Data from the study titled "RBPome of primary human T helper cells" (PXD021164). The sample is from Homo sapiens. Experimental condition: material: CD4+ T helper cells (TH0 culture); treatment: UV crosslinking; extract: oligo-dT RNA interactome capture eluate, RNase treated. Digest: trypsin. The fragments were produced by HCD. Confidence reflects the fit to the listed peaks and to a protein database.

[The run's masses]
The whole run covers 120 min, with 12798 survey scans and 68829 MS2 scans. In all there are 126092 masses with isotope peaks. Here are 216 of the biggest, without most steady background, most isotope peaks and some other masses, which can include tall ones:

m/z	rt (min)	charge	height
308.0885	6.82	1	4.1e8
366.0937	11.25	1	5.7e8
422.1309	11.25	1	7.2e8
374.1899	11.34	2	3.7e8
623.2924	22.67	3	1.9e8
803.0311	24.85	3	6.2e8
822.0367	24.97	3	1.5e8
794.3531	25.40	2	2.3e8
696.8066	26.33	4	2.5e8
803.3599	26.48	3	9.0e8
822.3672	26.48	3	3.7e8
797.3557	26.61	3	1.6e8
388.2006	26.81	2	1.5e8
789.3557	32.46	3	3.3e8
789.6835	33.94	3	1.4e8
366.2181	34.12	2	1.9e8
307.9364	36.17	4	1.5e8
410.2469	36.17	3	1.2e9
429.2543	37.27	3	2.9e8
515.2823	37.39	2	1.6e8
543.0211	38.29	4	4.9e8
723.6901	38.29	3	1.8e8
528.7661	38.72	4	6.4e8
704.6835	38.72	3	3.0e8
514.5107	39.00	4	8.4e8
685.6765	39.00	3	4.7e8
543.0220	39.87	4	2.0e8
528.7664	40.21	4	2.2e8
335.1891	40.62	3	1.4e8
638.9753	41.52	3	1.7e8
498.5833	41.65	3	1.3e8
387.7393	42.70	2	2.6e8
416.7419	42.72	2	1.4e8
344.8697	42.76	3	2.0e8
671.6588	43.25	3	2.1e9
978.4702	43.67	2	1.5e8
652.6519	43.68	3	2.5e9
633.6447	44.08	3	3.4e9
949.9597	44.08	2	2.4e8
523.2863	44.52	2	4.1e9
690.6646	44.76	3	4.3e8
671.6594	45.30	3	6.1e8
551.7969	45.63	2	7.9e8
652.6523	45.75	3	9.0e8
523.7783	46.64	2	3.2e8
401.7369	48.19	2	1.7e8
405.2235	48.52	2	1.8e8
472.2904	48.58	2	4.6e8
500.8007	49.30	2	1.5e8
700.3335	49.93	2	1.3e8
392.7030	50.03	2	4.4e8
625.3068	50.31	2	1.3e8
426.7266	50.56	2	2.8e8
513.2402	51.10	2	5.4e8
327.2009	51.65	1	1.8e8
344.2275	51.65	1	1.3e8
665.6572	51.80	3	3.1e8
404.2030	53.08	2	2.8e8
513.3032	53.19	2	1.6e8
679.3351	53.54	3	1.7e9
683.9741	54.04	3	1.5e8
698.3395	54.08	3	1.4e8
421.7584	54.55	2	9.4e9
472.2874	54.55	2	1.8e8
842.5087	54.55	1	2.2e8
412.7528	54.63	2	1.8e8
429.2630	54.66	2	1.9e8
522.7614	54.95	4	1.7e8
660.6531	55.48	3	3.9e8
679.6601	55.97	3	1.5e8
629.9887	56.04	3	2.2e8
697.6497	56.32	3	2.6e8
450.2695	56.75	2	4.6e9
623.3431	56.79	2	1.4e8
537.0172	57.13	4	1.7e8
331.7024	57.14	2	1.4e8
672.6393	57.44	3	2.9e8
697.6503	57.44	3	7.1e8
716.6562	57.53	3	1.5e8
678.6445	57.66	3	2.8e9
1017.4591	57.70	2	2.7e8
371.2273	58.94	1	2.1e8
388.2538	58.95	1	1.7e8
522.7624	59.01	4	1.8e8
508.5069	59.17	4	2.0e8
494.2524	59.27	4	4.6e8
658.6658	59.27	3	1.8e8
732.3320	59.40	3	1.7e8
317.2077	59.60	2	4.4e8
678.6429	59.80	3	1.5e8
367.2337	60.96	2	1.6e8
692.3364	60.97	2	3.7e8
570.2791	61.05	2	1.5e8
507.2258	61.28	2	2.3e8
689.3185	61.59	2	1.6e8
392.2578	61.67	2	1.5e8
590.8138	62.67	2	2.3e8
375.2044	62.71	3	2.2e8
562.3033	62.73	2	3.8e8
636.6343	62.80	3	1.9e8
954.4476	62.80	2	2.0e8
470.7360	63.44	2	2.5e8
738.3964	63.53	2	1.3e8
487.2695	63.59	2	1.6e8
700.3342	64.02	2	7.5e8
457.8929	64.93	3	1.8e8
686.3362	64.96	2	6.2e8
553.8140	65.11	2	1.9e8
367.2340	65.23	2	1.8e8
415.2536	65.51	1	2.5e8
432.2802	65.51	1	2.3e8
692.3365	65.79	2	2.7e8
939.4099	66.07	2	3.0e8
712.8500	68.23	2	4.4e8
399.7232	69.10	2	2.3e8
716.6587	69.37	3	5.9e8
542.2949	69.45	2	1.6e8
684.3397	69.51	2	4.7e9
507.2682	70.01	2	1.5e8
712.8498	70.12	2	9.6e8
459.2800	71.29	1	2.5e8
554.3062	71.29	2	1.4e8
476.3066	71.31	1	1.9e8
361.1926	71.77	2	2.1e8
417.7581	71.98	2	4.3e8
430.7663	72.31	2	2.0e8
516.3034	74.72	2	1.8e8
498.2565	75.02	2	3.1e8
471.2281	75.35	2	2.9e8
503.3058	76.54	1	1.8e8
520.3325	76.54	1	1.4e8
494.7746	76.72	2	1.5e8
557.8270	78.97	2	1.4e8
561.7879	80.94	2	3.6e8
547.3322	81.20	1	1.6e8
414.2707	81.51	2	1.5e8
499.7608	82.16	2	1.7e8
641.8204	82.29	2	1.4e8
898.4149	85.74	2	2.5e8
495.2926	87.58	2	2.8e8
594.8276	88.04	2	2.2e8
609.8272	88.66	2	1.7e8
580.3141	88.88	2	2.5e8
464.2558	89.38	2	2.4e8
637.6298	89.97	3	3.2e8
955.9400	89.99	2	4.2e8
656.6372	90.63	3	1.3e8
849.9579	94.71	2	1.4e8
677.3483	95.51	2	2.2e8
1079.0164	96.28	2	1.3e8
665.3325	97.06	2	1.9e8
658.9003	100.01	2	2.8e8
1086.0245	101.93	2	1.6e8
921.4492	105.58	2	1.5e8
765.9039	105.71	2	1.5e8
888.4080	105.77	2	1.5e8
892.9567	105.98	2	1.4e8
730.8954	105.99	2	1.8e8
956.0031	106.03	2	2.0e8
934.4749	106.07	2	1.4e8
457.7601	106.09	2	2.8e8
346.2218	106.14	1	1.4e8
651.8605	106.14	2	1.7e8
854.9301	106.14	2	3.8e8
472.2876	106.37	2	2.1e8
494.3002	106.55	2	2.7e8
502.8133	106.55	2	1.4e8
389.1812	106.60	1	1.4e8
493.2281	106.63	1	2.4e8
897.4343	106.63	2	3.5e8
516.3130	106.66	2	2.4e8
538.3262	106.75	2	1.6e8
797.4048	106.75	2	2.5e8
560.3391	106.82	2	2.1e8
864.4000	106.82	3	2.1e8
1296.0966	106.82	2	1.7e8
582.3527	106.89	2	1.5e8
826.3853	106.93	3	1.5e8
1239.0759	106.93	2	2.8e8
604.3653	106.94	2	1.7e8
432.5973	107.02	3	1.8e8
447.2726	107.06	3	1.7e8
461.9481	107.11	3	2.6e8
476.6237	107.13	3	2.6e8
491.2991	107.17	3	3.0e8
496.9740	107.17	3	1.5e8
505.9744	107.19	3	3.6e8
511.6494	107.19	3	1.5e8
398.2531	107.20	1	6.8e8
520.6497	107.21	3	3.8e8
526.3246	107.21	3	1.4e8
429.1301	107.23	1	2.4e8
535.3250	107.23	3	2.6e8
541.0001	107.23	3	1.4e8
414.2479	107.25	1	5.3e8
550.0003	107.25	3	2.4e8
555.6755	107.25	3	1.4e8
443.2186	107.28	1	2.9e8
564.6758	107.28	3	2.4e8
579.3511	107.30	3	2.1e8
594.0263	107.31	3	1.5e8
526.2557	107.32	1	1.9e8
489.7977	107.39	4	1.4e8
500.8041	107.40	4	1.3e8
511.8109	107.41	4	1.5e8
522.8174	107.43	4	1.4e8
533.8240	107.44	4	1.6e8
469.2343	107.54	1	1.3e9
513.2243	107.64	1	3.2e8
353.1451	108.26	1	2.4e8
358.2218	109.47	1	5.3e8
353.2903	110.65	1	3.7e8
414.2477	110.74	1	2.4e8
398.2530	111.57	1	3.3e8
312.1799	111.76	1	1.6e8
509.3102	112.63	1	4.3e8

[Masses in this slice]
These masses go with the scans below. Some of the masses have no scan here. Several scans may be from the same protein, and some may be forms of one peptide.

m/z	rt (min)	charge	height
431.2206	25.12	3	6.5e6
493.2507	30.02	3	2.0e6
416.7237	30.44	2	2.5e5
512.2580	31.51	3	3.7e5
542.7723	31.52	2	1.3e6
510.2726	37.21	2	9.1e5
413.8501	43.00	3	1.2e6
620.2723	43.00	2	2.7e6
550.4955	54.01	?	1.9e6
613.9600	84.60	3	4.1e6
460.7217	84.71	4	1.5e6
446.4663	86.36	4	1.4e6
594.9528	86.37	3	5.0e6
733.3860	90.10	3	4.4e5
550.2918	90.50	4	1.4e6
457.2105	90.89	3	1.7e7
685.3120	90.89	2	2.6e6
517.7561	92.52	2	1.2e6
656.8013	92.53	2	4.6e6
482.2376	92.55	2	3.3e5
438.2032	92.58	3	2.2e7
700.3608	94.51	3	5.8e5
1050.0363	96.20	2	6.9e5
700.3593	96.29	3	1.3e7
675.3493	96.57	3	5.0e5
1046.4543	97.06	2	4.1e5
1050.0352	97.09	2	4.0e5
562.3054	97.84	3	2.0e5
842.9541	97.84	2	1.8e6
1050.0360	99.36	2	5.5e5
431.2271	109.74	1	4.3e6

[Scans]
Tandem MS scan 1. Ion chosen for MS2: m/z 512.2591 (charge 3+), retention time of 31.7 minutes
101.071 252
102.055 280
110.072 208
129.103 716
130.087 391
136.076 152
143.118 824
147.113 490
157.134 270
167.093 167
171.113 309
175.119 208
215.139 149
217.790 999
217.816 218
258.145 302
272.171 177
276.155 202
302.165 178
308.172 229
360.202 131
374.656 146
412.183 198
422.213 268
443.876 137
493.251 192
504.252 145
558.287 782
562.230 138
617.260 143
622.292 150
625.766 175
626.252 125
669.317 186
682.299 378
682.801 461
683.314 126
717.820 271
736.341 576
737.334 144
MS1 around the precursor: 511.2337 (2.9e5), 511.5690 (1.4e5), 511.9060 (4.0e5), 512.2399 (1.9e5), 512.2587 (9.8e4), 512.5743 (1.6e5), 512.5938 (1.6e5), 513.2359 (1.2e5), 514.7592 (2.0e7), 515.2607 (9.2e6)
Identified fragments: 147.113 (y1+); 558.287 (y5+); 171.113 (b1+); 308.172 (b2+); 422.213 (b3+); 493.251 (b4+); 622.292 (b5+); 736.341 (b6+); 129.103 (y1-H2O+); 130.087 (y1-NH3+); 258.145 (y2-NH3+); 669.317 (y6-NH3+); 143.118 (a1+); 412.183 (internal QPGE); 101.071 (immonium Q); 102.055 (immonium E); 110.072 (immonium H)
Potential peptides:
  [Carbamidomethyl]-IHNAENIQPGEQK, fair
  IH[Carbamidomethyl]NAENIQPGEQK, speculative
Source protein: Eukaryotic translation initiation factor 4 gamma 1 (EIF4G1, Q04637)

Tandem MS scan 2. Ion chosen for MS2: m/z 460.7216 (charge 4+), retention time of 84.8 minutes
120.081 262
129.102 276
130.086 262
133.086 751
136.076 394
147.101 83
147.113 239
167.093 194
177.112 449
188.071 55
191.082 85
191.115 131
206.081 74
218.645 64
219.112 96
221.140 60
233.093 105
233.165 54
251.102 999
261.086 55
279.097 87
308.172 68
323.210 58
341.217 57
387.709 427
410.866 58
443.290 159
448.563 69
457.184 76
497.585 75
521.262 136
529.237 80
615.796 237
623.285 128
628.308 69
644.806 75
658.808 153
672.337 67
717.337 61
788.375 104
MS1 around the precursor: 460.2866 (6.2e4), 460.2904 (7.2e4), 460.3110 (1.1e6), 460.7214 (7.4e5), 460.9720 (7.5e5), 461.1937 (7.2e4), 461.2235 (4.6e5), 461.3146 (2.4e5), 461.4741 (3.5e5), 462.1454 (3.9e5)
Identified fragments: 147.113 (y1+); 387.709 (y7++); 615.796 (y10++); 410.866 (y10+++); 672.337 (y11++); 448.563 (y11+++); 497.585 (y12+++); 521.262 (y13+++); 279.097 (b2+); 129.102 (y1-H2O+); 130.086 (y1-NH3+); 261.086 (b2-H2O+); 251.102 (a2+); 219.112 (internal AF); 308.172 (internal IH[Carbamidomethyl]); 457.184 (internal H[Carbamidomethyl]FD); 120.081 (immonium F); 136.076 (immonium Y)
Potential peptides:
  DYAFIH[Carbamidomethyl]FDERDGAVK, speculative
  DYAFIHFD[Carbamidomethyl]ERDGAVK, speculative
Source protein: Heterogeneous nuclear ribonucleoprotein Q (SYNCRIP, O60506), if the peptide is right

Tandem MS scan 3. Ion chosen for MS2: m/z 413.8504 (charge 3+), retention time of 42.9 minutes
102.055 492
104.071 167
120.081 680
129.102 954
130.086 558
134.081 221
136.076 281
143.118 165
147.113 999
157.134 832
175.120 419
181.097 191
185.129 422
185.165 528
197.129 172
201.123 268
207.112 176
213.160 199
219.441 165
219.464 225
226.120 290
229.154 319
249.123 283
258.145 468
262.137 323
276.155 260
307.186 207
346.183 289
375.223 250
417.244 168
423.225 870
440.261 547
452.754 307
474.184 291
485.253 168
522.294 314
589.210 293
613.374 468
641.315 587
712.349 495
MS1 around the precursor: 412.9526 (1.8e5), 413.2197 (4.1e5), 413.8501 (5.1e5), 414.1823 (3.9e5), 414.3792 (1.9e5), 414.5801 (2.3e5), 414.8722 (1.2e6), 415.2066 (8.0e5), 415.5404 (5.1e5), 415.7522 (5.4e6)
Identified fragments: 147.113 (y1+); 276.155 (y2+); 423.225 (y3+); 522.294 (y4+); 474.184 (b4+); 589.210 (b5+); 129.102 (y1-H2O+); 130.086 (y1-NH3+); 258.145 (y2-H2O+); 226.120 (b2-H2O+); 102.055 (immonium E); 120.081 (immonium F)
Potential peptides:
  DKDDDEVFEK, firm
Source protein: Eukaryotic translation initiation factor 4 gamma 1 (EIF4G1, Q04637)

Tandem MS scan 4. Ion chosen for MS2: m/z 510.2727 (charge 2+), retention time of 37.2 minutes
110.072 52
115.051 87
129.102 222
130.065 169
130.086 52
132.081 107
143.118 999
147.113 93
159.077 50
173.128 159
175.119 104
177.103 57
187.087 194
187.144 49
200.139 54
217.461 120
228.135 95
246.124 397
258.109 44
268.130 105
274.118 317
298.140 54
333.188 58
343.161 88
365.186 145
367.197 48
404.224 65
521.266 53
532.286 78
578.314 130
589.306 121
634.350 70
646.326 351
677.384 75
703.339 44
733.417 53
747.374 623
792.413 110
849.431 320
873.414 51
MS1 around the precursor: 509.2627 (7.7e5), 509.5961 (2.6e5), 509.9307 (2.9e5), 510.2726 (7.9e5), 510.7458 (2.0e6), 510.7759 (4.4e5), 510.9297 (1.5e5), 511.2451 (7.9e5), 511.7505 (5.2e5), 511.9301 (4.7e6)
Identified fragments: 147.113 (y1+); 578.314 (y6+); 677.384 (y7+); 792.413 (y8+); 849.431 (y9+); 228.135 (b2+); 343.161 (b3+); 129.102 (y1-H2O+); 130.086 (y1-NH3+); 143.118 (a1+); 200.139 (a2+)
Potential peptides:
  [Carbamidomethyl]-IGDVSSSAVK, good
Source protein: YTH domain-containing family protein 1 (YTHDF1, Q9BYJ9)

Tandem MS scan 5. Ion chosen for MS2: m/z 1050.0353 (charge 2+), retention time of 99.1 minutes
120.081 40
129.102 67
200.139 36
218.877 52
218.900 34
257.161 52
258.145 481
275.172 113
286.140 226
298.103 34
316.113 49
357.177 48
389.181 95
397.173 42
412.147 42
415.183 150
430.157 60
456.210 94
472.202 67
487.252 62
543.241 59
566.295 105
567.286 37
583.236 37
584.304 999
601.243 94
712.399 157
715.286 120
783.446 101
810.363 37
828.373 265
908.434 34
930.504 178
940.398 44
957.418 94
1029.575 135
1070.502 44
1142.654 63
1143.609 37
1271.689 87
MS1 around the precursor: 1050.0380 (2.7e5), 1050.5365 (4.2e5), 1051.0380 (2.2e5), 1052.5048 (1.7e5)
Identified fragments: 275.172 (y2+); 487.252 (y4+); 584.304 (y5+); 712.399 (y6+); 930.504 (y8+); 1029.575 (y9+); 1142.654 (y10+); 1271.689 (y11+); 286.140 (b2+); 415.183 (b3+); 472.202 (b4+); 601.243 (b5+); 715.286 (b6+); 828.373 (b7+); 957.418 (b8+); 1070.502 (b9+); 129.102 (y1-H2O+); 257.161 (y2-H2O+); 566.295 (y5-H2O+); 397.173 (b3-H2O+); 583.236 (b5-H2O+); 810.363 (b7-H2O+); 940.398 (b8-NH3+); 258.145 (a2+); 200.139 (internal AK); 298.103 (internal EGE-H2O); 316.113 (internal EGE); 357.177 (internal ENI); 430.157 (internal EGEN); 120.081 (immonium F)
Potential peptides:
  [Carbamidomethyl]-DLEGENIEIVFAKPPDQK, tentative
  D[Carbamidomethyl]LEGENIEIVFAKPPDQK, speculative
Source protein: Heterogeneous nuclear ribonucleoprotein Q (SYNCRIP, O60506), if the peptide is right

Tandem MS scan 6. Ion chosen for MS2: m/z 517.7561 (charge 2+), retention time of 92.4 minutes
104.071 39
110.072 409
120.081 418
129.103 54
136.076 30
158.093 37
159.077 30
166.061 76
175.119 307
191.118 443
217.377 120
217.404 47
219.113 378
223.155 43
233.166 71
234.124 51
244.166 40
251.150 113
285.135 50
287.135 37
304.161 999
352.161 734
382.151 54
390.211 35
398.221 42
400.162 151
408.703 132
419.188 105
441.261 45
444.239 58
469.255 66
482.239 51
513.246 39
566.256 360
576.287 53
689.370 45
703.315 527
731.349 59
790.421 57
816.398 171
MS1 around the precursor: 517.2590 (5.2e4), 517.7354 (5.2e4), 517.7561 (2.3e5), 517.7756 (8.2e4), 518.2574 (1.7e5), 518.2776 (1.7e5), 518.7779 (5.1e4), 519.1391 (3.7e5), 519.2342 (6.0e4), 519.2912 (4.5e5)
Identified fragments: 175.119 (y1+); 304.161 (y2+); 419.188 (y3+); 566.256 (y4+); 703.315 (y5+); 352.161 (y5++); 816.398 (y6+); 408.703 (y6++); 482.239 (y7++); 219.113 (b2+); 469.255 (b4+); 731.349 (b6+); 158.093 (y1-NH3+); 287.135 (y2-NH3+); 191.118 (a2+); 441.261 (a4+); 223.155 (internal IH-CO); 251.150 (internal IH); 285.135 (internal HF); 398.221 (internal FIH); 400.162 (internal HFD); 513.246 (internal IHFD); 110.072 (immonium H); 120.081 (immonium F)
Potential peptides:
  AFIHFDER, firm
Source protein: Heterogeneous nuclear ribonucleoprotein Q (SYNCRIP, O60506)

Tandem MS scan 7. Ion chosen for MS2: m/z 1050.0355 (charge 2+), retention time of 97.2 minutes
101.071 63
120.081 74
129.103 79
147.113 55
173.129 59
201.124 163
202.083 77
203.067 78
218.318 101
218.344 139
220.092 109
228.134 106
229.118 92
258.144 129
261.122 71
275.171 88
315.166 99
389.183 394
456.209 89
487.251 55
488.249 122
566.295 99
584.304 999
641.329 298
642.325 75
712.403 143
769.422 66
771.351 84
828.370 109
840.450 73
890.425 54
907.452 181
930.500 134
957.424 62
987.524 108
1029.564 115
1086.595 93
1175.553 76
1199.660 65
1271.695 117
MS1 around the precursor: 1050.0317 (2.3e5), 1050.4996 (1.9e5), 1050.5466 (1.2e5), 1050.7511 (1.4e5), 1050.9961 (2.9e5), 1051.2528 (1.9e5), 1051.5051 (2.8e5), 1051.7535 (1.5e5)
Identified fragments: 147.113 (y1+); 275.171 (y2+); 487.251 (y4+); 584.304 (y5+); 712.403 (y6+); 930.500 (y8+); 1029.564 (y9+); 1271.695 (y11+); 229.118 (b2+); 828.370 (b7+); 957.424 (b8+); 129.103 (y1-H2O+); 258.144 (y2-NH3+); 566.295 (y5-H2O+); 201.124 (a2+); 228.134 (internal NI); 101.071 (immonium Q); 120.081 (immonium F)
Potential peptides:
  DLE[Carbamidomethyl]GENIEIVFAKPPDQK, speculative
  DLEGE[Carbamidomethyl]NIEIVFAKPPDQK, speculative
Source protein: Heterogeneous nuclear ribonucleoprotein Q (SYNCRIP, O60506), if the peptide is right

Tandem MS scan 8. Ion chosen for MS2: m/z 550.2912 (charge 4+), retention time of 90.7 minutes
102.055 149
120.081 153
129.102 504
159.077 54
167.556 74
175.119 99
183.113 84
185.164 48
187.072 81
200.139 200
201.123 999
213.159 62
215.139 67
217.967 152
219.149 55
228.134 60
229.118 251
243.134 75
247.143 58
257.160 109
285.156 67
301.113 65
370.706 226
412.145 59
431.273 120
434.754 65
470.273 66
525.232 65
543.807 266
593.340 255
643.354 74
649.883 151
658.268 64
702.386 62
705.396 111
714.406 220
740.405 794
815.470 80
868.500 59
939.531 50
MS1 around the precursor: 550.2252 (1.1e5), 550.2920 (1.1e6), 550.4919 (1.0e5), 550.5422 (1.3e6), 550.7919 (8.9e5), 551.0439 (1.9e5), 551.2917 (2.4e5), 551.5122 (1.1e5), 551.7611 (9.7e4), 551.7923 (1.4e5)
Identified fragments: 175.119 (y1+); 431.273 (y3+); 643.354 (y5+); 740.405 (y6+); 370.706 (y6++); 868.500 (y7+); 434.754 (y7++); 939.531 (y8+); 470.273 (y8++); 543.807 (y9++); 593.340 (y10++); 649.883 (y11++); 714.406 (y12++); 229.118 (b2+); 658.268 (b6+); 705.396 (y12-H2O++); 201.123 (a2+); 159.077 (internal EG-CO); 185.164 (internal IV-CO); 187.072 (internal EG); 200.139 (internal AK); 213.159 (internal IV); 215.139 (internal LE-CO); 219.149 (internal VF-CO); 228.134 (internal NI); 243.134 (internal LE); 247.143 (internal VF); 257.160 (internal QK); 301.113 (internal GEN); 102.055 (immonium E); 120.081 (immonium F)
Potential peptides:
  DLEGENIEIVFAKPPDQKR, firm
Source protein: Heterogeneous nuclear ribonucleoprotein Q (SYNCRIP, O60506)

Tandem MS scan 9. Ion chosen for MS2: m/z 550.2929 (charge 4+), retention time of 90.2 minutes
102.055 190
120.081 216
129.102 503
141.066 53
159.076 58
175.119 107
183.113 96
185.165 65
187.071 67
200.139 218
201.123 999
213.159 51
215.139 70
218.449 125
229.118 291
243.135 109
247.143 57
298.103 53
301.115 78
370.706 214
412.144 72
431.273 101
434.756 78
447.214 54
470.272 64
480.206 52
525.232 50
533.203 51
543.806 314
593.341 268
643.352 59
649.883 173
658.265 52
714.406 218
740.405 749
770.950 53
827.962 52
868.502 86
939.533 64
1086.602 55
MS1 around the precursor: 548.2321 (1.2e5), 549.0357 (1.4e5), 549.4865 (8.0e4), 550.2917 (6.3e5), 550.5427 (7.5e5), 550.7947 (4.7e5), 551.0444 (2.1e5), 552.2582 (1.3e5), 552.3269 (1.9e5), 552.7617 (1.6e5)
The same precursor as scan 8. Shared peaks include that scan's y7+, y7++, y8+, y8++, y9++, y10++, y11++ and y12++.
Identified fragments: 175.119 (y1+); 431.273 (y3+); 643.352 (y5+); 740.405 (y6+); 370.706 (y6++); 868.502 (y7+); 434.756 (y7++); 939.533 (y8+); 470.272 (y8++); 1086.602 (y9+); 543.806 (y9++); 593.341 (y10++); 649.883 (y11++); 714.406 (y12++); 770.950 (y13++); 827.962 (y14++); 229.118 (b2+); 658.265 (b6+); 201.123 (a2+); 159.076 (internal EG-CO); 185.165 (internal IV-CO); 187.071 (internal EG); 200.139 (internal AK); 213.159 (internal IV); 215.139 (internal LE-CO); 243.135 (internal LE); 247.143 (internal VF); 301.115 (internal GEN); 102.055 (immonium E); 120.081 (immonium F)
Potential peptides:
  DLEGENIEIVFAKPPDQKR, firm
Source protein: Heterogeneous nuclear ribonucleoprotein Q (SYNCRIP, O60506)

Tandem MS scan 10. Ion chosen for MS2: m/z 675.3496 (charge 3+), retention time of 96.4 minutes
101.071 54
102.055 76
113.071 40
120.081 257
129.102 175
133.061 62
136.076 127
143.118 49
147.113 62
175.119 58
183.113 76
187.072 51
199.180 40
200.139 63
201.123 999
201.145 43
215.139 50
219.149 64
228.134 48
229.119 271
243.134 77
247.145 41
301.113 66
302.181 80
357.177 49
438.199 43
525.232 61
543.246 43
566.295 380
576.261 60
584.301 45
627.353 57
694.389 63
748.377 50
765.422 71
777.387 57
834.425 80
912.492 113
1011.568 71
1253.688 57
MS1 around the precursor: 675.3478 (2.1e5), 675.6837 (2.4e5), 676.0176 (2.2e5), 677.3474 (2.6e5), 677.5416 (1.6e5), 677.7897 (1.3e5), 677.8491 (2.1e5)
Identified fragments: 147.113 (y1+); 566.295 (y5+); 694.389 (y6+); 765.422 (y7+); 912.492 (y8+); 1011.568 (y9+); 1253.688 (y11+); 627.353 (y11++); 229.119 (b2+); 129.102 (y1-H2O+); 201.123 (a2+); 187.072 (internal EG); 200.139 (internal AK); 215.139 (internal LE-CO); 219.149 (internal VF-CO); 228.134 (internal NI); 243.134 (internal LE); 247.145 (internal VF); 301.113 (internal GEN); 357.177 (internal ENI); 101.071 (immonium Q); 102.055 (immonium E); 120.081 (immonium F)
Potential peptides:
  DLEGENIEIVFAKPPD[Dehydrated]QK, speculative
Source protein: Heterogeneous nuclear ribonucleoprotein Q (SYNCRIP, O60506), if the peptide is right

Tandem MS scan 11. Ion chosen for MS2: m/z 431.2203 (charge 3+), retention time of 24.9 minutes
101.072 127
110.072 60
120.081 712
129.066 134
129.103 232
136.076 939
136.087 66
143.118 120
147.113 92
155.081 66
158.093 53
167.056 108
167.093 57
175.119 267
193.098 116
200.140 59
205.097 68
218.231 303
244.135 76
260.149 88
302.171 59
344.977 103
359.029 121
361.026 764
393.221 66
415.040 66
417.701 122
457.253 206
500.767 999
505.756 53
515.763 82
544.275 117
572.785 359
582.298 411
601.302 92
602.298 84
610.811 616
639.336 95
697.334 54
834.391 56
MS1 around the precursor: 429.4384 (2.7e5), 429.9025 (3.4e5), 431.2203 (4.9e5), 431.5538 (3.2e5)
Identified fragments: 175.119 (y1+); 244.135 (y5++); 544.275 (y6+); 601.302 (y7+); 393.221 (y8++); 457.253 (y9++); 500.767 (y10++); 582.298 (y11++); 610.811 (y12++); 129.066 (b2+); 158.093 (y1-NH3+); 602.298 (y12-NH3++); 101.072 (a2+); 155.081 (internal GP); 136.076 (immonium Y)
Potential peptides:
  AGYSQR[Dimethyl]GGPGSAR, good
Source protein: Heterogeneous nuclear ribonucleoprotein Q (SYNCRIP, O60506)

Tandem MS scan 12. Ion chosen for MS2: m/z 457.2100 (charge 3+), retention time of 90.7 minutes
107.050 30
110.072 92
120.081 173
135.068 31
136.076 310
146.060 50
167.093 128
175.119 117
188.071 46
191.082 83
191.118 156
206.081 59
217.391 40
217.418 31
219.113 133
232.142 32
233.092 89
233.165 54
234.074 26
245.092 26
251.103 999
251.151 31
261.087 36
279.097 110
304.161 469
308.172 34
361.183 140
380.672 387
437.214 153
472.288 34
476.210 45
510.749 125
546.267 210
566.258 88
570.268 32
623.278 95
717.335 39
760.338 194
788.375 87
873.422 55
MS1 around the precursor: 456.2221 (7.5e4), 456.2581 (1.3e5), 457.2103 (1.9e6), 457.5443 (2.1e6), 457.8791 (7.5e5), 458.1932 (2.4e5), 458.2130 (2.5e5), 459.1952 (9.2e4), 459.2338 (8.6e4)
Identified fragments: 175.119 (y1+); 304.161 (y2+); 476.210 (y3+); 623.278 (y4+); 760.338 (y5+); 380.672 (y5++); 873.422 (y6+); 437.214 (y6++); 510.749 (y7++); 546.267 (y8++); 279.097 (b2+); 261.087 (b2-H2O+); 251.103 (a2+); 191.118 (internal AF-CO); 219.113 (internal AF); 251.151 (internal IH); 570.268 (internal IHFD[Carbamidomethyl]); 110.072 (immonium H); 120.081 (immonium F); 136.076 (immonium Y)
Potential peptides:
  DYAFIHFD[Carbamidomethyl]ER, tentative
  DYAFIHFDE[Carbamidomethyl]R, speculative
Source protein: Heterogeneous nuclear ribonucleoprotein Q (SYNCRIP, O60506), if the peptide is right

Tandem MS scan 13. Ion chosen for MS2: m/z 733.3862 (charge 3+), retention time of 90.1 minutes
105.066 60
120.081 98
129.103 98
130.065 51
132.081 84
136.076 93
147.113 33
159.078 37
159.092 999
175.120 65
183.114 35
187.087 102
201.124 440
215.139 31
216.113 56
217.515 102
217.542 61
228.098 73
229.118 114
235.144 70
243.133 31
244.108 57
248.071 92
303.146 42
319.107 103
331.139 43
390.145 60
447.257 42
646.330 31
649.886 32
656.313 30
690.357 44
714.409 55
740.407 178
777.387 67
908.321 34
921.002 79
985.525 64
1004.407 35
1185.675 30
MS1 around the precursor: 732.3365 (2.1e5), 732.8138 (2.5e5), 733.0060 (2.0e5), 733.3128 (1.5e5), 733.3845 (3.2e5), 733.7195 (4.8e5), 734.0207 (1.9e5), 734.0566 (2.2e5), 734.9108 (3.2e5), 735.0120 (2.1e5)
Same neutral mass as scan 8, at another charge. The peaks in common include scan 8's b2+, y1+, y6+, y11++ and y12++.
Identified fragments: 175.120 (y1+); 740.407 (y6+); 1185.675 (y10+); 649.886 (y11++); 714.409 (y12++); 921.002 (y16++); 985.525 (y17++); 229.118 (b2+); 201.124 (a2+); 120.081 (immonium F)
Potential peptides:
  DLEGENIEIVFAKPPDQKR, good
Source protein: Heterogeneous nuclear ribonucleoprotein Q (SYNCRIP, O60506)

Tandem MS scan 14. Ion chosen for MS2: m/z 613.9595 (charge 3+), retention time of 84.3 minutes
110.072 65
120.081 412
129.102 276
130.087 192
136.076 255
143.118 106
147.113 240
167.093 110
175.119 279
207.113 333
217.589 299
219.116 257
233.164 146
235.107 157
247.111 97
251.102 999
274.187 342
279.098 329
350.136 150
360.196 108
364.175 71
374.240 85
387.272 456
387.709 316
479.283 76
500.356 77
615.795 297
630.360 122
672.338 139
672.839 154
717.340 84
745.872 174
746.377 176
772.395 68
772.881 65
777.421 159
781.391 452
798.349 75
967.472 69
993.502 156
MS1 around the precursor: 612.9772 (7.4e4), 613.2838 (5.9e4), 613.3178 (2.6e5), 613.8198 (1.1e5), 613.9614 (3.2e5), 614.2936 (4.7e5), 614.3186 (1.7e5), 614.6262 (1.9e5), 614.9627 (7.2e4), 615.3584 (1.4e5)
Identified fragments: 147.113 (y1+); 374.240 (y4+); 387.709 (y7++); 615.795 (y10++); 672.338 (y11++); 745.872 (y12++); 781.391 (y13++); 279.098 (b2+); 350.136 (b3+); 129.102 (y1-H2O+); 130.087 (y1-NH3+); 772.395 (y13-H2O++); 772.881 (y13-NH3++); 251.102 (a2+); 207.113 (internal YA-CO); 235.107 (internal YA); 110.072 (immonium H); 120.081 (immonium F); 136.076 (immonium Y); 672.839 (y11++ isotope); 746.377 (y12++ isotope)
Potential peptides:
  DYAFIH[Carbamidomethyl]FDERDGAVK, tentative
  DYAFIHFD[Carbamidomethyl]ERDGAVK, speculative
Source protein: Heterogeneous nuclear ribonucleoprotein Q (SYNCRIP, O60506), if the peptide is right

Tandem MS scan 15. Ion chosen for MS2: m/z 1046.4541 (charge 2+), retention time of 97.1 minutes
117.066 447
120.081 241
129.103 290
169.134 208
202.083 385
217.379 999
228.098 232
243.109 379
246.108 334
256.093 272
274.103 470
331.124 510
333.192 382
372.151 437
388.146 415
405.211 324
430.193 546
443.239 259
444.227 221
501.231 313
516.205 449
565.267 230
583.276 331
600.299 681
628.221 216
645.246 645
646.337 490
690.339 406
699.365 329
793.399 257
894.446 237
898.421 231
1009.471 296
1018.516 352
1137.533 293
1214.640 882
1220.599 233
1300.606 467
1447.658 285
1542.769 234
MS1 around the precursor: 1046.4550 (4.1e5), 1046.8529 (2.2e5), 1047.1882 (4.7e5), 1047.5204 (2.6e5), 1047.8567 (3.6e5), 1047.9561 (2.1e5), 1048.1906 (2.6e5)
Identified fragments: 333.192 (y2+); 793.399 (y6+); 894.446 (y7+); 1009.471 (y8+); 1137.533 (y9+); 1300.606 (y10+); 1447.658 (y11+); 274.103 (b2+); 388.146 (b3+); 516.205 (b4+); 645.246 (b5+); 129.103 (y1-H2O+); 443.239 (y3-H2O+); 444.227 (y3-NH3+); 256.093 (b2-H2O+); 628.221 (b5-NH3+); 117.066 (a1+); 246.108 (a2+); 243.109 (internal NQ); 372.151 (internal ENQ); 120.081 (immonium F)
Potential peptides:
  [Carbamidomethyl]-SENQEFYQDTFGQQWK, tentative
  SE[Carbamidomethyl]NQEFYQDTFGQQWK, speculative
Source protein: Heterogeneous nuclear ribonucleoprotein Q (SYNCRIP, O60506), if the peptide is right

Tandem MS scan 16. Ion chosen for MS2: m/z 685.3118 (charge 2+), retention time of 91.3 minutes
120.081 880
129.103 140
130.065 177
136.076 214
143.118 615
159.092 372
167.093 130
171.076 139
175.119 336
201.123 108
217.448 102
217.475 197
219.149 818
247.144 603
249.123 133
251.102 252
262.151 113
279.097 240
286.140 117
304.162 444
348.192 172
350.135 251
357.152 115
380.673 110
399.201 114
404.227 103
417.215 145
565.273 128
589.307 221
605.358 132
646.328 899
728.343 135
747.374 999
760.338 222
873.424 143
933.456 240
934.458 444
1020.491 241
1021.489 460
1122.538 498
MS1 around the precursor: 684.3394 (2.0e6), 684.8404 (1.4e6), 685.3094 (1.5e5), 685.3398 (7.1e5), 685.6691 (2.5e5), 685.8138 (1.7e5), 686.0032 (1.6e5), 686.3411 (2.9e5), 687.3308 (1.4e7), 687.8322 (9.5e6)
Identified fragments: 175.119 (y1+); 304.162 (y2+); 760.338 (y5+); 380.673 (y5++); 873.424 (y6+); 1020.491 (y7+); 279.097 (b2+); 350.135 (b3+); 251.102 (a2+); 120.081 (immonium F); 136.076 (immonium Y)
Potential peptides:
  DYAFIH[Carbamidomethyl]FDER, tentative
  DYAFIHFD[Carbamidomethyl]ER, speculative
Source protein: Heterogeneous nuclear ribonucleoprotein Q (SYNCRIP, O60506), if the peptide is right

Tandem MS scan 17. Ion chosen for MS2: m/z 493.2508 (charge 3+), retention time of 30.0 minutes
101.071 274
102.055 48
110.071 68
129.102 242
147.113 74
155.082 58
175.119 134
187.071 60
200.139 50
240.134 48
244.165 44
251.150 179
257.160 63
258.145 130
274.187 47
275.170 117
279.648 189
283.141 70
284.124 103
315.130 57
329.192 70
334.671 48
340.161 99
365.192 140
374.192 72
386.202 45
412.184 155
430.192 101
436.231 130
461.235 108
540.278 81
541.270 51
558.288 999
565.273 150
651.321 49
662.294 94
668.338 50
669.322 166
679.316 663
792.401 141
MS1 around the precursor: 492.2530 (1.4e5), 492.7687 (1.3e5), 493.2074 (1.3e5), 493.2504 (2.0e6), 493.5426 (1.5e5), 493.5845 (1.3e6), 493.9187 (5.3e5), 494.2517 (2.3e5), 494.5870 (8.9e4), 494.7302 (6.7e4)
Identified fragments: 147.113 (y1+); 275.170 (y2+); 461.235 (y4+); 558.288 (y5+); 279.648 (y5++); 251.150 (b2+); 365.192 (b3+); 436.231 (b4+); 565.273 (b5+); 283.141 (b5++); 679.316 (b6+); 340.161 (b6++); 792.401 (b7+); 129.102 (y1-H2O+); 257.160 (y2-H2O+); 258.145 (y2-NH3+); 386.202 (y3-H2O+); 540.278 (y5-H2O+); 668.338 (y6-H2O+); 669.322 (y6-NH3+); 334.671 (y6-H2O++); 662.294 (b6-NH3+); 651.321 (a6+); 155.082 (internal PG); 187.071 (internal GE); 284.124 (internal PGE); 315.130 (internal NAE); 412.184 (internal QPGE); 101.071 (immonium Q); 102.055 (immonium E); 110.071 (immonium H)
Potential peptides:
  IHNAENIQPGEQK, firm
Source protein: Eukaryotic translation initiation factor 4 gamma 1 (EIF4G1, Q04637)

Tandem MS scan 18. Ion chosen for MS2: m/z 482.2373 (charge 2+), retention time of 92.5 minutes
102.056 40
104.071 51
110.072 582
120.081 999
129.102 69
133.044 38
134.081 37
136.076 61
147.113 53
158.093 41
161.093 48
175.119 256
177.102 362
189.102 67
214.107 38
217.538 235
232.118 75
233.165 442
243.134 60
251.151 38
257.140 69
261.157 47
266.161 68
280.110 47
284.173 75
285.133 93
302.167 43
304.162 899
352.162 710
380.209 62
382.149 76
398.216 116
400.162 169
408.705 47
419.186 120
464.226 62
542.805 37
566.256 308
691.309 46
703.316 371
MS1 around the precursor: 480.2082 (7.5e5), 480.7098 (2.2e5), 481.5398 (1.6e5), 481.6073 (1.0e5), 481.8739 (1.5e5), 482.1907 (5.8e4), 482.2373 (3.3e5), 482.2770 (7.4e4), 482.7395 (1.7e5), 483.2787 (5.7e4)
Against scan 6, the neutral mass is about 71.04 Da lighter. The two peak together, so the shorter may have broken off the longer in the ion source. Recurring here: that scan's y1+, y2+, y3+, y4+, y5+, y5++ and y6++. Moved by the same mass: scan 6's b4+ to 398.216 (b3+ here).
Identified fragments: 175.119 (y1+); 304.162 (y2+); 419.186 (y3+); 566.256 (y4+); 703.316 (y5+); 352.162 (y5++); 408.705 (y6++); 261.157 (b2+); 398.216 (b3+); 158.093 (y1-NH3+); 380.209 (b3-H2O+); 233.165 (a2+); 251.151 (internal IH); 257.140 (internal HF-CO); 285.133 (internal HF); 400.162 (internal HFD); 102.056 (immonium E); 110.072 (immonium H); 120.081 (immonium F)
Potential peptides:
  FIHFDER, firm
Source protein: Heterogeneous nuclear ribonucleoprotein Q (SYNCRIP, O60506)

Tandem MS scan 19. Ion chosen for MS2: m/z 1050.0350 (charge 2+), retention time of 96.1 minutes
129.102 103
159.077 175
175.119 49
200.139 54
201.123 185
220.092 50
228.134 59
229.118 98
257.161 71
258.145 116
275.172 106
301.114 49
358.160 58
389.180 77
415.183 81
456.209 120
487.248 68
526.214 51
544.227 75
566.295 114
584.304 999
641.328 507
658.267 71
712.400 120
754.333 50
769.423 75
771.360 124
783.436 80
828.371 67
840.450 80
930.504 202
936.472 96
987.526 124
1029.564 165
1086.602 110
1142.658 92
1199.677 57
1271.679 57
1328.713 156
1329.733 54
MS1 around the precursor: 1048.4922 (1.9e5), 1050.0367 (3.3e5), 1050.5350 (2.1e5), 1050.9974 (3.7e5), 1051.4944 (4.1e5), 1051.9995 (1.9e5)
Identified fragments: 275.172 (y2+); 487.248 (y4+); 584.304 (y5+); 712.400 (y6+); 783.436 (y7+); 930.504 (y8+); 1029.564 (y9+); 1142.658 (y10+); 1328.713 (y11+); 229.118 (b2+); 358.160 (b3+); 415.183 (b4+); 544.227 (b5+); 658.267 (b6+); 771.360 (b7+); 129.102 (y1-H2O+); 257.161 (y2-H2O+); 258.145 (y2-NH3+); 566.295 (y5-H2O+); 769.423 (y13-H2O++); 526.214 (b5-H2O+); 754.333 (b7-NH3+); 201.123 (a2+); 200.139 (internal AK); 228.134 (internal NI); 301.114 (internal GEN)
Potential peptides:
  DLEGENIE[Carbamidomethyl]IVFAKPPDQK, fair
Source protein: Heterogeneous nuclear ribonucleoprotein Q (SYNCRIP, O60506), if the peptide is right

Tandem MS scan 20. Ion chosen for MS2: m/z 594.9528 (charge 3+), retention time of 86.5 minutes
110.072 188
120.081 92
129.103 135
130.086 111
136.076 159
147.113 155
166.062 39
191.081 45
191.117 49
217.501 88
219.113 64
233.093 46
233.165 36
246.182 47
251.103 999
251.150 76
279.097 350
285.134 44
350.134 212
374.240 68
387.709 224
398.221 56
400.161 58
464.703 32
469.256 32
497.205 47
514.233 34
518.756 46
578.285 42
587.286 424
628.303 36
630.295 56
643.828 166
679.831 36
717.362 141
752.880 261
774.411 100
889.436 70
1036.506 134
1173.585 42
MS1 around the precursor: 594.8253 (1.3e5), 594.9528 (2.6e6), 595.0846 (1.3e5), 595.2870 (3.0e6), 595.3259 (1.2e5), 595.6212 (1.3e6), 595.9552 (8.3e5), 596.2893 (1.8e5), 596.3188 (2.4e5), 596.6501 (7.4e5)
Identified fragments: 147.113 (y1+); 246.182 (y2+); 374.240 (y4+); 774.411 (y7+); 387.709 (y7++); 889.436 (y8+); 1036.506 (y9+); 518.756 (y9++); 587.286 (y10++); 643.828 (y11++); 717.362 (y12++); 752.880 (y13++); 279.097 (b2+); 350.134 (b3+); 497.205 (b4+); 129.103 (y1-H2O+); 130.086 (y1-NH3+); 578.285 (y10-H2O++); 251.103 (a2+); 191.117 (internal AF-CO); 219.113 (internal AF); 251.150 (internal IH); 285.134 (internal HF); 398.221 (internal FIH); 400.161 (internal HFD); 469.256 (internal AFIH); 110.072 (immonium H); 120.081 (immonium F); 136.076 (immonium Y)
Potential peptides:
  DYAFIHFDERDGAVK, firm
Source protein: Heterogeneous nuclear ribonucleoprotein Q (SYNCRIP, O60506)

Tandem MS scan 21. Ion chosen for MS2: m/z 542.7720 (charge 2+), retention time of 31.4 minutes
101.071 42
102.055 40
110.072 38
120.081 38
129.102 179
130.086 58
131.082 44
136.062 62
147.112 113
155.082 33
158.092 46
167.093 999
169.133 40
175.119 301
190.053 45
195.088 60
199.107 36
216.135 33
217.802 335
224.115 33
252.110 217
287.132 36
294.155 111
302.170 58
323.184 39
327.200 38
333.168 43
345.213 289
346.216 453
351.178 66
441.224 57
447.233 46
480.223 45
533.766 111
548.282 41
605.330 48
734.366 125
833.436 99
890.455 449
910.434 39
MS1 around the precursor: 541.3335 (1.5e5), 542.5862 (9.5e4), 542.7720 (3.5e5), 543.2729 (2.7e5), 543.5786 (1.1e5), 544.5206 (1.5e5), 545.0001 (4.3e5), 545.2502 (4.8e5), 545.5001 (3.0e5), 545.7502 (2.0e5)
Identified fragments: 175.119 (y1+); 605.330 (y5+); 734.366 (y6+); 833.436 (y7+); 890.455 (y8+); 252.110 (b2+); 351.178 (b3+); 480.223 (b4+); 910.434 (b8+); 158.092 (y1-NH3+); 287.132 (y2-NH3+); 294.155 (y5-H2O++); 333.168 (b3-H2O+); 167.093 (a1+); 224.115 (a2+); 323.184 (a3+); 533.766 (p-H2O++); 302.170 (internal STL); 102.055 (immonium E); 110.072 (immonium H)
Potential peptides:
  H[Carbamidomethyl]GVESTLER, fair
  [Carbamidomethyl]-HGVESTLER, speculative
Source protein: Eukaryotic translation initiation factor 4 gamma 1 (EIF4G1, Q04637)

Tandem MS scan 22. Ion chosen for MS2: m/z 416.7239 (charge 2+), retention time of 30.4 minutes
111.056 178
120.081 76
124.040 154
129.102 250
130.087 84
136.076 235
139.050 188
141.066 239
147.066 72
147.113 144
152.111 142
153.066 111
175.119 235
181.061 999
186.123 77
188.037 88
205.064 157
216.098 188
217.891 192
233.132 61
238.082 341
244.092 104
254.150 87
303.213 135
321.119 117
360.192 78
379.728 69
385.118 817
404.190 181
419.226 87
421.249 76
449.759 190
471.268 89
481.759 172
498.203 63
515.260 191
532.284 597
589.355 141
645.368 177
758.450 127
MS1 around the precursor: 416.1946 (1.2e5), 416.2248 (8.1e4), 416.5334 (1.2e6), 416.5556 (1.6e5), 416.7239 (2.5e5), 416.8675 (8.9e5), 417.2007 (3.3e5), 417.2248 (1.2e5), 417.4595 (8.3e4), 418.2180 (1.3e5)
Identified fragments: 147.113 (y1+); 589.355 (y5+); 244.092 (b3+); 129.102 (y1-H2O+); 130.087 (y1-NH3+); 111.056 (b2-H2O+); 216.098 (a3+)
Potential peptides:
  AGDLETVK, tentative
  NEILSEK, speculative
Source protein: Poly [ADP-ribose] polymerase tankyrase-1 (TNKS, O95271), if the peptide is right

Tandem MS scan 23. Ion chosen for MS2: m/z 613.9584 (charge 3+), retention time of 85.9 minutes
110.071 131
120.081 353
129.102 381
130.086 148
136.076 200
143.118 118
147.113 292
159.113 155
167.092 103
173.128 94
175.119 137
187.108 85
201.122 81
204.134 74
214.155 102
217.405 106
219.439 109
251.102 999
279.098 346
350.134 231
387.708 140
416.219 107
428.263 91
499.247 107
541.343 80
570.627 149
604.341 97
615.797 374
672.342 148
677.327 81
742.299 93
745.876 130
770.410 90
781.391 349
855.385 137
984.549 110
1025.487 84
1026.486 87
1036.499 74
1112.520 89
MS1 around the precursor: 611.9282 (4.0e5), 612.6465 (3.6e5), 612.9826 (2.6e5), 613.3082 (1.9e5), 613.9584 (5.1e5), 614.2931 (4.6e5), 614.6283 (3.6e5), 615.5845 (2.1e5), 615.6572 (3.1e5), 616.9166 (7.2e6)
Relative to scan 20, the neutral mass is about 57.02 Da heavier. Shared peaks include scan 20's b2+, b3+, y1+, y7++ and y9+. Moved by the same mass, divided by the ion's charge: that scan's y10++ to 615.797, y11++ to 672.342, y12++ to 745.876, y13++ to 781.391.
Identified fragments: 147.113 (y1+); 159.113 (y3++); 387.708 (y7++); 1036.499 (y9+); 615.797 (y10++); 672.342 (y11++); 745.876 (y12++); 781.391 (y13++); 279.098 (b2+); 350.134 (b3+); 129.102 (y1-H2O+); 130.086 (y1-NH3+); 251.102 (a2+); 110.071 (immonium H); 120.081 (immonium F); 136.076 (immonium Y)
Potential peptides:
  DYAFIH[Carbamidomethyl]FDERDGAVK, fair
Source protein: Heterogeneous nuclear ribonucleoprotein Q (SYNCRIP, O60506), if the peptide is right

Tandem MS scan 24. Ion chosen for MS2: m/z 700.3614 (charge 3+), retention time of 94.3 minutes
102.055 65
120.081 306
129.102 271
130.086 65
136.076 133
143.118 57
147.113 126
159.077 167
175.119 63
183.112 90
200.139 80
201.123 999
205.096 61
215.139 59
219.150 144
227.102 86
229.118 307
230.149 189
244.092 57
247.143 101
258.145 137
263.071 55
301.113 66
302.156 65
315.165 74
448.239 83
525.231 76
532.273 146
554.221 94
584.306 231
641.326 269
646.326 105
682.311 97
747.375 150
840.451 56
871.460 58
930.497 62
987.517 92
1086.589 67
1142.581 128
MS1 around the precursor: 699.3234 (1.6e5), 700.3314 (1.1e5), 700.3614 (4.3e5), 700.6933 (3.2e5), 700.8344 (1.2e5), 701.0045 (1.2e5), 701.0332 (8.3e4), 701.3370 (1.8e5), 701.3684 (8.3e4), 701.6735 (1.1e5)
Identified fragments: 147.113 (y1+); 641.326 (y5+); 840.451 (y7+); 987.517 (y8+); 1086.589 (y9+); 871.460 (y15++); 229.118 (b2+); 129.102 (y1-H2O+); 130.086 (y1-NH3+); 258.145 (y2-NH3+); 201.123 (a2+); 200.139 (internal AK); 219.150 (internal VF-CO); 244.092 (internal EN); 247.143 (internal VF); 301.113 (internal D[Carbamidomethyl]Q); 102.055 (immonium E); 120.081 (immonium F)
Potential peptides:
  DLEGENIEIVFAKPPD[Carbamidomethyl]QK, speculative
Source protein: Heterogeneous nuclear ribonucleoprotein Q (SYNCRIP, O60506), if the peptide is right

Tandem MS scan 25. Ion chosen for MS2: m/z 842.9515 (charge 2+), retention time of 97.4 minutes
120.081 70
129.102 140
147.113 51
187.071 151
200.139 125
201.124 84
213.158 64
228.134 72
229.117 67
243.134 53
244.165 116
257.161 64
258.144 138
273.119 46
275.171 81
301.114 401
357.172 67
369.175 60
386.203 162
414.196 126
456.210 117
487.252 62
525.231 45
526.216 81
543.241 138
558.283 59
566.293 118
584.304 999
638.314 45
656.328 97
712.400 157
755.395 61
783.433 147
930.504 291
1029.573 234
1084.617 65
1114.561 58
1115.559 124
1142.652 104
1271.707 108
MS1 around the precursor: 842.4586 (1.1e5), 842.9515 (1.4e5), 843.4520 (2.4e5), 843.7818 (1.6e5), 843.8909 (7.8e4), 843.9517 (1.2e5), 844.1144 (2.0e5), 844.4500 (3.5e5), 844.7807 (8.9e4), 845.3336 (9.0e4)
Identified fragments: 147.113 (y1+); 275.171 (y2+); 487.252 (y4+); 584.304 (y5+); 712.400 (y6+); 783.433 (y7+); 930.504 (y8+); 1029.573 (y9+); 1142.652 (y10+); 1271.707 (y11+); 187.071 (b2+); 301.114 (b3+); 414.196 (b4+); 543.241 (b5+); 656.328 (b6+); 755.395 (b7+); 129.102 (y1-H2O+); 257.161 (y2-H2O+); 258.144 (y2-NH3+); 566.293 (y5-H2O+); 525.231 (b5-H2O+); 526.216 (b5-NH3+); 638.314 (b6-H2O+); 273.119 (a3+); 386.203 (a4+); 200.139 (internal AK); 213.158 (internal IV); 228.134 (internal NI); 243.134 (internal IE); 120.081 (immonium F)
Potential peptides:
  GENIEIVFAKPPDQK, firm
Source protein: Heterogeneous nuclear ribonucleoprotein Q (SYNCRIP, O60506)

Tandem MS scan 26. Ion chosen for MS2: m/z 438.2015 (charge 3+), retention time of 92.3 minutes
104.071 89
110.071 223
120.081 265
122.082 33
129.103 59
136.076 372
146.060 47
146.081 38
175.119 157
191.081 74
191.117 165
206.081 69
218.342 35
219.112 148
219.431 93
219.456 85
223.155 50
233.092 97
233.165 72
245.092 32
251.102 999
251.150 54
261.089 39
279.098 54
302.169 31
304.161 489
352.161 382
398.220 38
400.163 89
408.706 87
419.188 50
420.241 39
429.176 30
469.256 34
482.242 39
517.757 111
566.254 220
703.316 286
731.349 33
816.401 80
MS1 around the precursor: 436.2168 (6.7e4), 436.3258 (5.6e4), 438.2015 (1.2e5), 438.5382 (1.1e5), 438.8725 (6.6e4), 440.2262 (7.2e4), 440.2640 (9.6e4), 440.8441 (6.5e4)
Compared with scan 6, the neutral mass is about 278.09 Da heavier. The peaks in common include scan 6's y2+, y3+, y4+, y5+, y5++, y6+, y6++ and y7++.
Identified fragments: 175.119 (y1+); 304.161 (y2+); 419.188 (y3+); 566.254 (y4+); 703.316 (y5+); 352.161 (y5++); 816.401 (y6+); 408.706 (y6++); 482.242 (y7++); 517.757 (y8++); 279.098 (b2+); 261.089 (b2-H2O+); 251.102 (a2+); 191.117 (internal AF-CO); 219.112 (internal AF); 223.155 (internal IH-CO); 251.150 (internal IH); 398.220 (internal FIH); 400.163 (internal HFD); 469.256 (internal AFIH); 110.071 (immonium H); 120.081 (immonium F); 136.076 (immonium Y)
Potential peptides:
  DYAFIHFDER, firm
Source protein: Heterogeneous nuclear ribonucleoprotein Q (SYNCRIP, O60506)

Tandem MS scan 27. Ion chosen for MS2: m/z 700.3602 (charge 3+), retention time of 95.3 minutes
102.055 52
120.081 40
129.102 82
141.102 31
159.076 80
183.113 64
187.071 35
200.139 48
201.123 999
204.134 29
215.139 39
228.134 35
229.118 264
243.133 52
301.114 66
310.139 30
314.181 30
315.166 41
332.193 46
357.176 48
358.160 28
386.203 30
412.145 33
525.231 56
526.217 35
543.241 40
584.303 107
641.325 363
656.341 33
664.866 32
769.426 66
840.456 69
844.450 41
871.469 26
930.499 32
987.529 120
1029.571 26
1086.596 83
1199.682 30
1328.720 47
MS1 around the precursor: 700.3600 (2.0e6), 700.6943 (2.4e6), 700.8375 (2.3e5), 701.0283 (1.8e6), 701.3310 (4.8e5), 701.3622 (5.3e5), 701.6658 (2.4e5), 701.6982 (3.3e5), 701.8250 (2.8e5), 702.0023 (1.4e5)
Identified fragments: no assignments
Potential peptides: unassigned

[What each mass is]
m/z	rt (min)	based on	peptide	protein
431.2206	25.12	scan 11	AGYSQR[Dimethyl]GGPGSAR	SYNCRIP
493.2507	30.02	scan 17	IHNAENIQPGEQK	EIF4G1
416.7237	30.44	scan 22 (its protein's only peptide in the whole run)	AGDLETVK (uncertain)	TNKS, if the peptide is right (rests on one peptide)
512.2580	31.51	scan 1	[Carbamidomethyl]-IHNAENIQPGEQK (site uncertain)	EIF4G1
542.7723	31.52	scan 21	H[Carbamidomethyl]GVESTLER (site uncertain)	EIF4G1
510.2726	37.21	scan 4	[Carbamidomethyl]-IGDVSSSAVK	YTHDF1
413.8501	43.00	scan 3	DKDDDEVFEK	EIF4G1
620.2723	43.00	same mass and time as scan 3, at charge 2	DKDDDEVFEK	EIF4G1
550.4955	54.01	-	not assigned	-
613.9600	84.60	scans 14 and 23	DYAFIH[Carbamidomethyl]FDERDGAVK (uncertain)	SYNCRIP, if the peptide is right
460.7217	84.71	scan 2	DYAFIH[Carbamidomethyl]FDERDGAVK (only a guess)	SYNCRIP, if the peptide is right
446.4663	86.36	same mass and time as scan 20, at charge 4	DYAFIHFDERDGAVK	SYNCRIP
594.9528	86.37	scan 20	DYAFIHFDERDGAVK	SYNCRIP
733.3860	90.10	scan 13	DLEGENIEIVFAKPPDQKR	SYNCRIP
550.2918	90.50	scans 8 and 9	DLEGENIEIVFAKPPDQKR	SYNCRIP
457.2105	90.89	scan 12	DYAFIHFD[Carbamidomethyl]ER (only a guess)	SYNCRIP, if the peptide is right
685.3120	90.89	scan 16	DYAFIH[Carbamidomethyl]FDER (uncertain)	SYNCRIP, if the peptide is right
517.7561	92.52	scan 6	AFIHFDER	SYNCRIP
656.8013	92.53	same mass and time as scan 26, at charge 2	DYAFIHFDER	SYNCRIP
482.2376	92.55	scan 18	FIHFDER	SYNCRIP
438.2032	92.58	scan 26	DYAFIHFDER	SYNCRIP
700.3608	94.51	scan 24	DLEGENIEIVFAKPPD[Carbamidomethyl]QK (only a guess)	SYNCRIP, if the peptide is right
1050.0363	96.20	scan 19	DLEGENIE[Carbamidomethyl]IVFAKPPDQK (uncertain)	SYNCRIP, if the peptide is right
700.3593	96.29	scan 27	not assigned	-
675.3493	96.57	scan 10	DLEGENIEIVFAKPPD[Dehydrated]QK (only a guess)	SYNCRIP, if the peptide is right
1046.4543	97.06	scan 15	[Carbamidomethyl]-SENQEFYQDTFGQQWK (uncertain)	SYNCRIP, if the peptide is right
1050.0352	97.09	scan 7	DLE[Carbamidomethyl]GENIEIVFAKPPDQK (only a guess)	SYNCRIP, if the peptide is right
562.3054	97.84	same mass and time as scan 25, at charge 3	GENIEIVFAKPPDQK	SYNCRIP
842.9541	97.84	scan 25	GENIEIVFAKPPDQK	SYNCRIP
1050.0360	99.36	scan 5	[Carbamidomethyl]-DLEGENIEIVFAKPPDQK (uncertain)	SYNCRIP, if the peptide is right
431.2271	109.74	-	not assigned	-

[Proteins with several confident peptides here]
- Scans 1, 3, 17 and 21: 3 peptides of Eukaryotic translation initiation factor 4 gamma 1 (EIF4G1, Q04637). These scans cover residues 581-593, 854-863 and 1281-1289 of its 1599 residues.
- Scans 6, 8, 9, 11, 13, 18, 20, 25 and 26: 7 peptides of Heterogeneous nuclear ribonucleoprotein Q (SYNCRIP, O60506). These scans cover residues 372-386, 395-413 and 521-533 of its 623 residues. Scans 2, 5, 7, 10, 12, 14, 15, 16, 19, 23 and 24 may belong here too.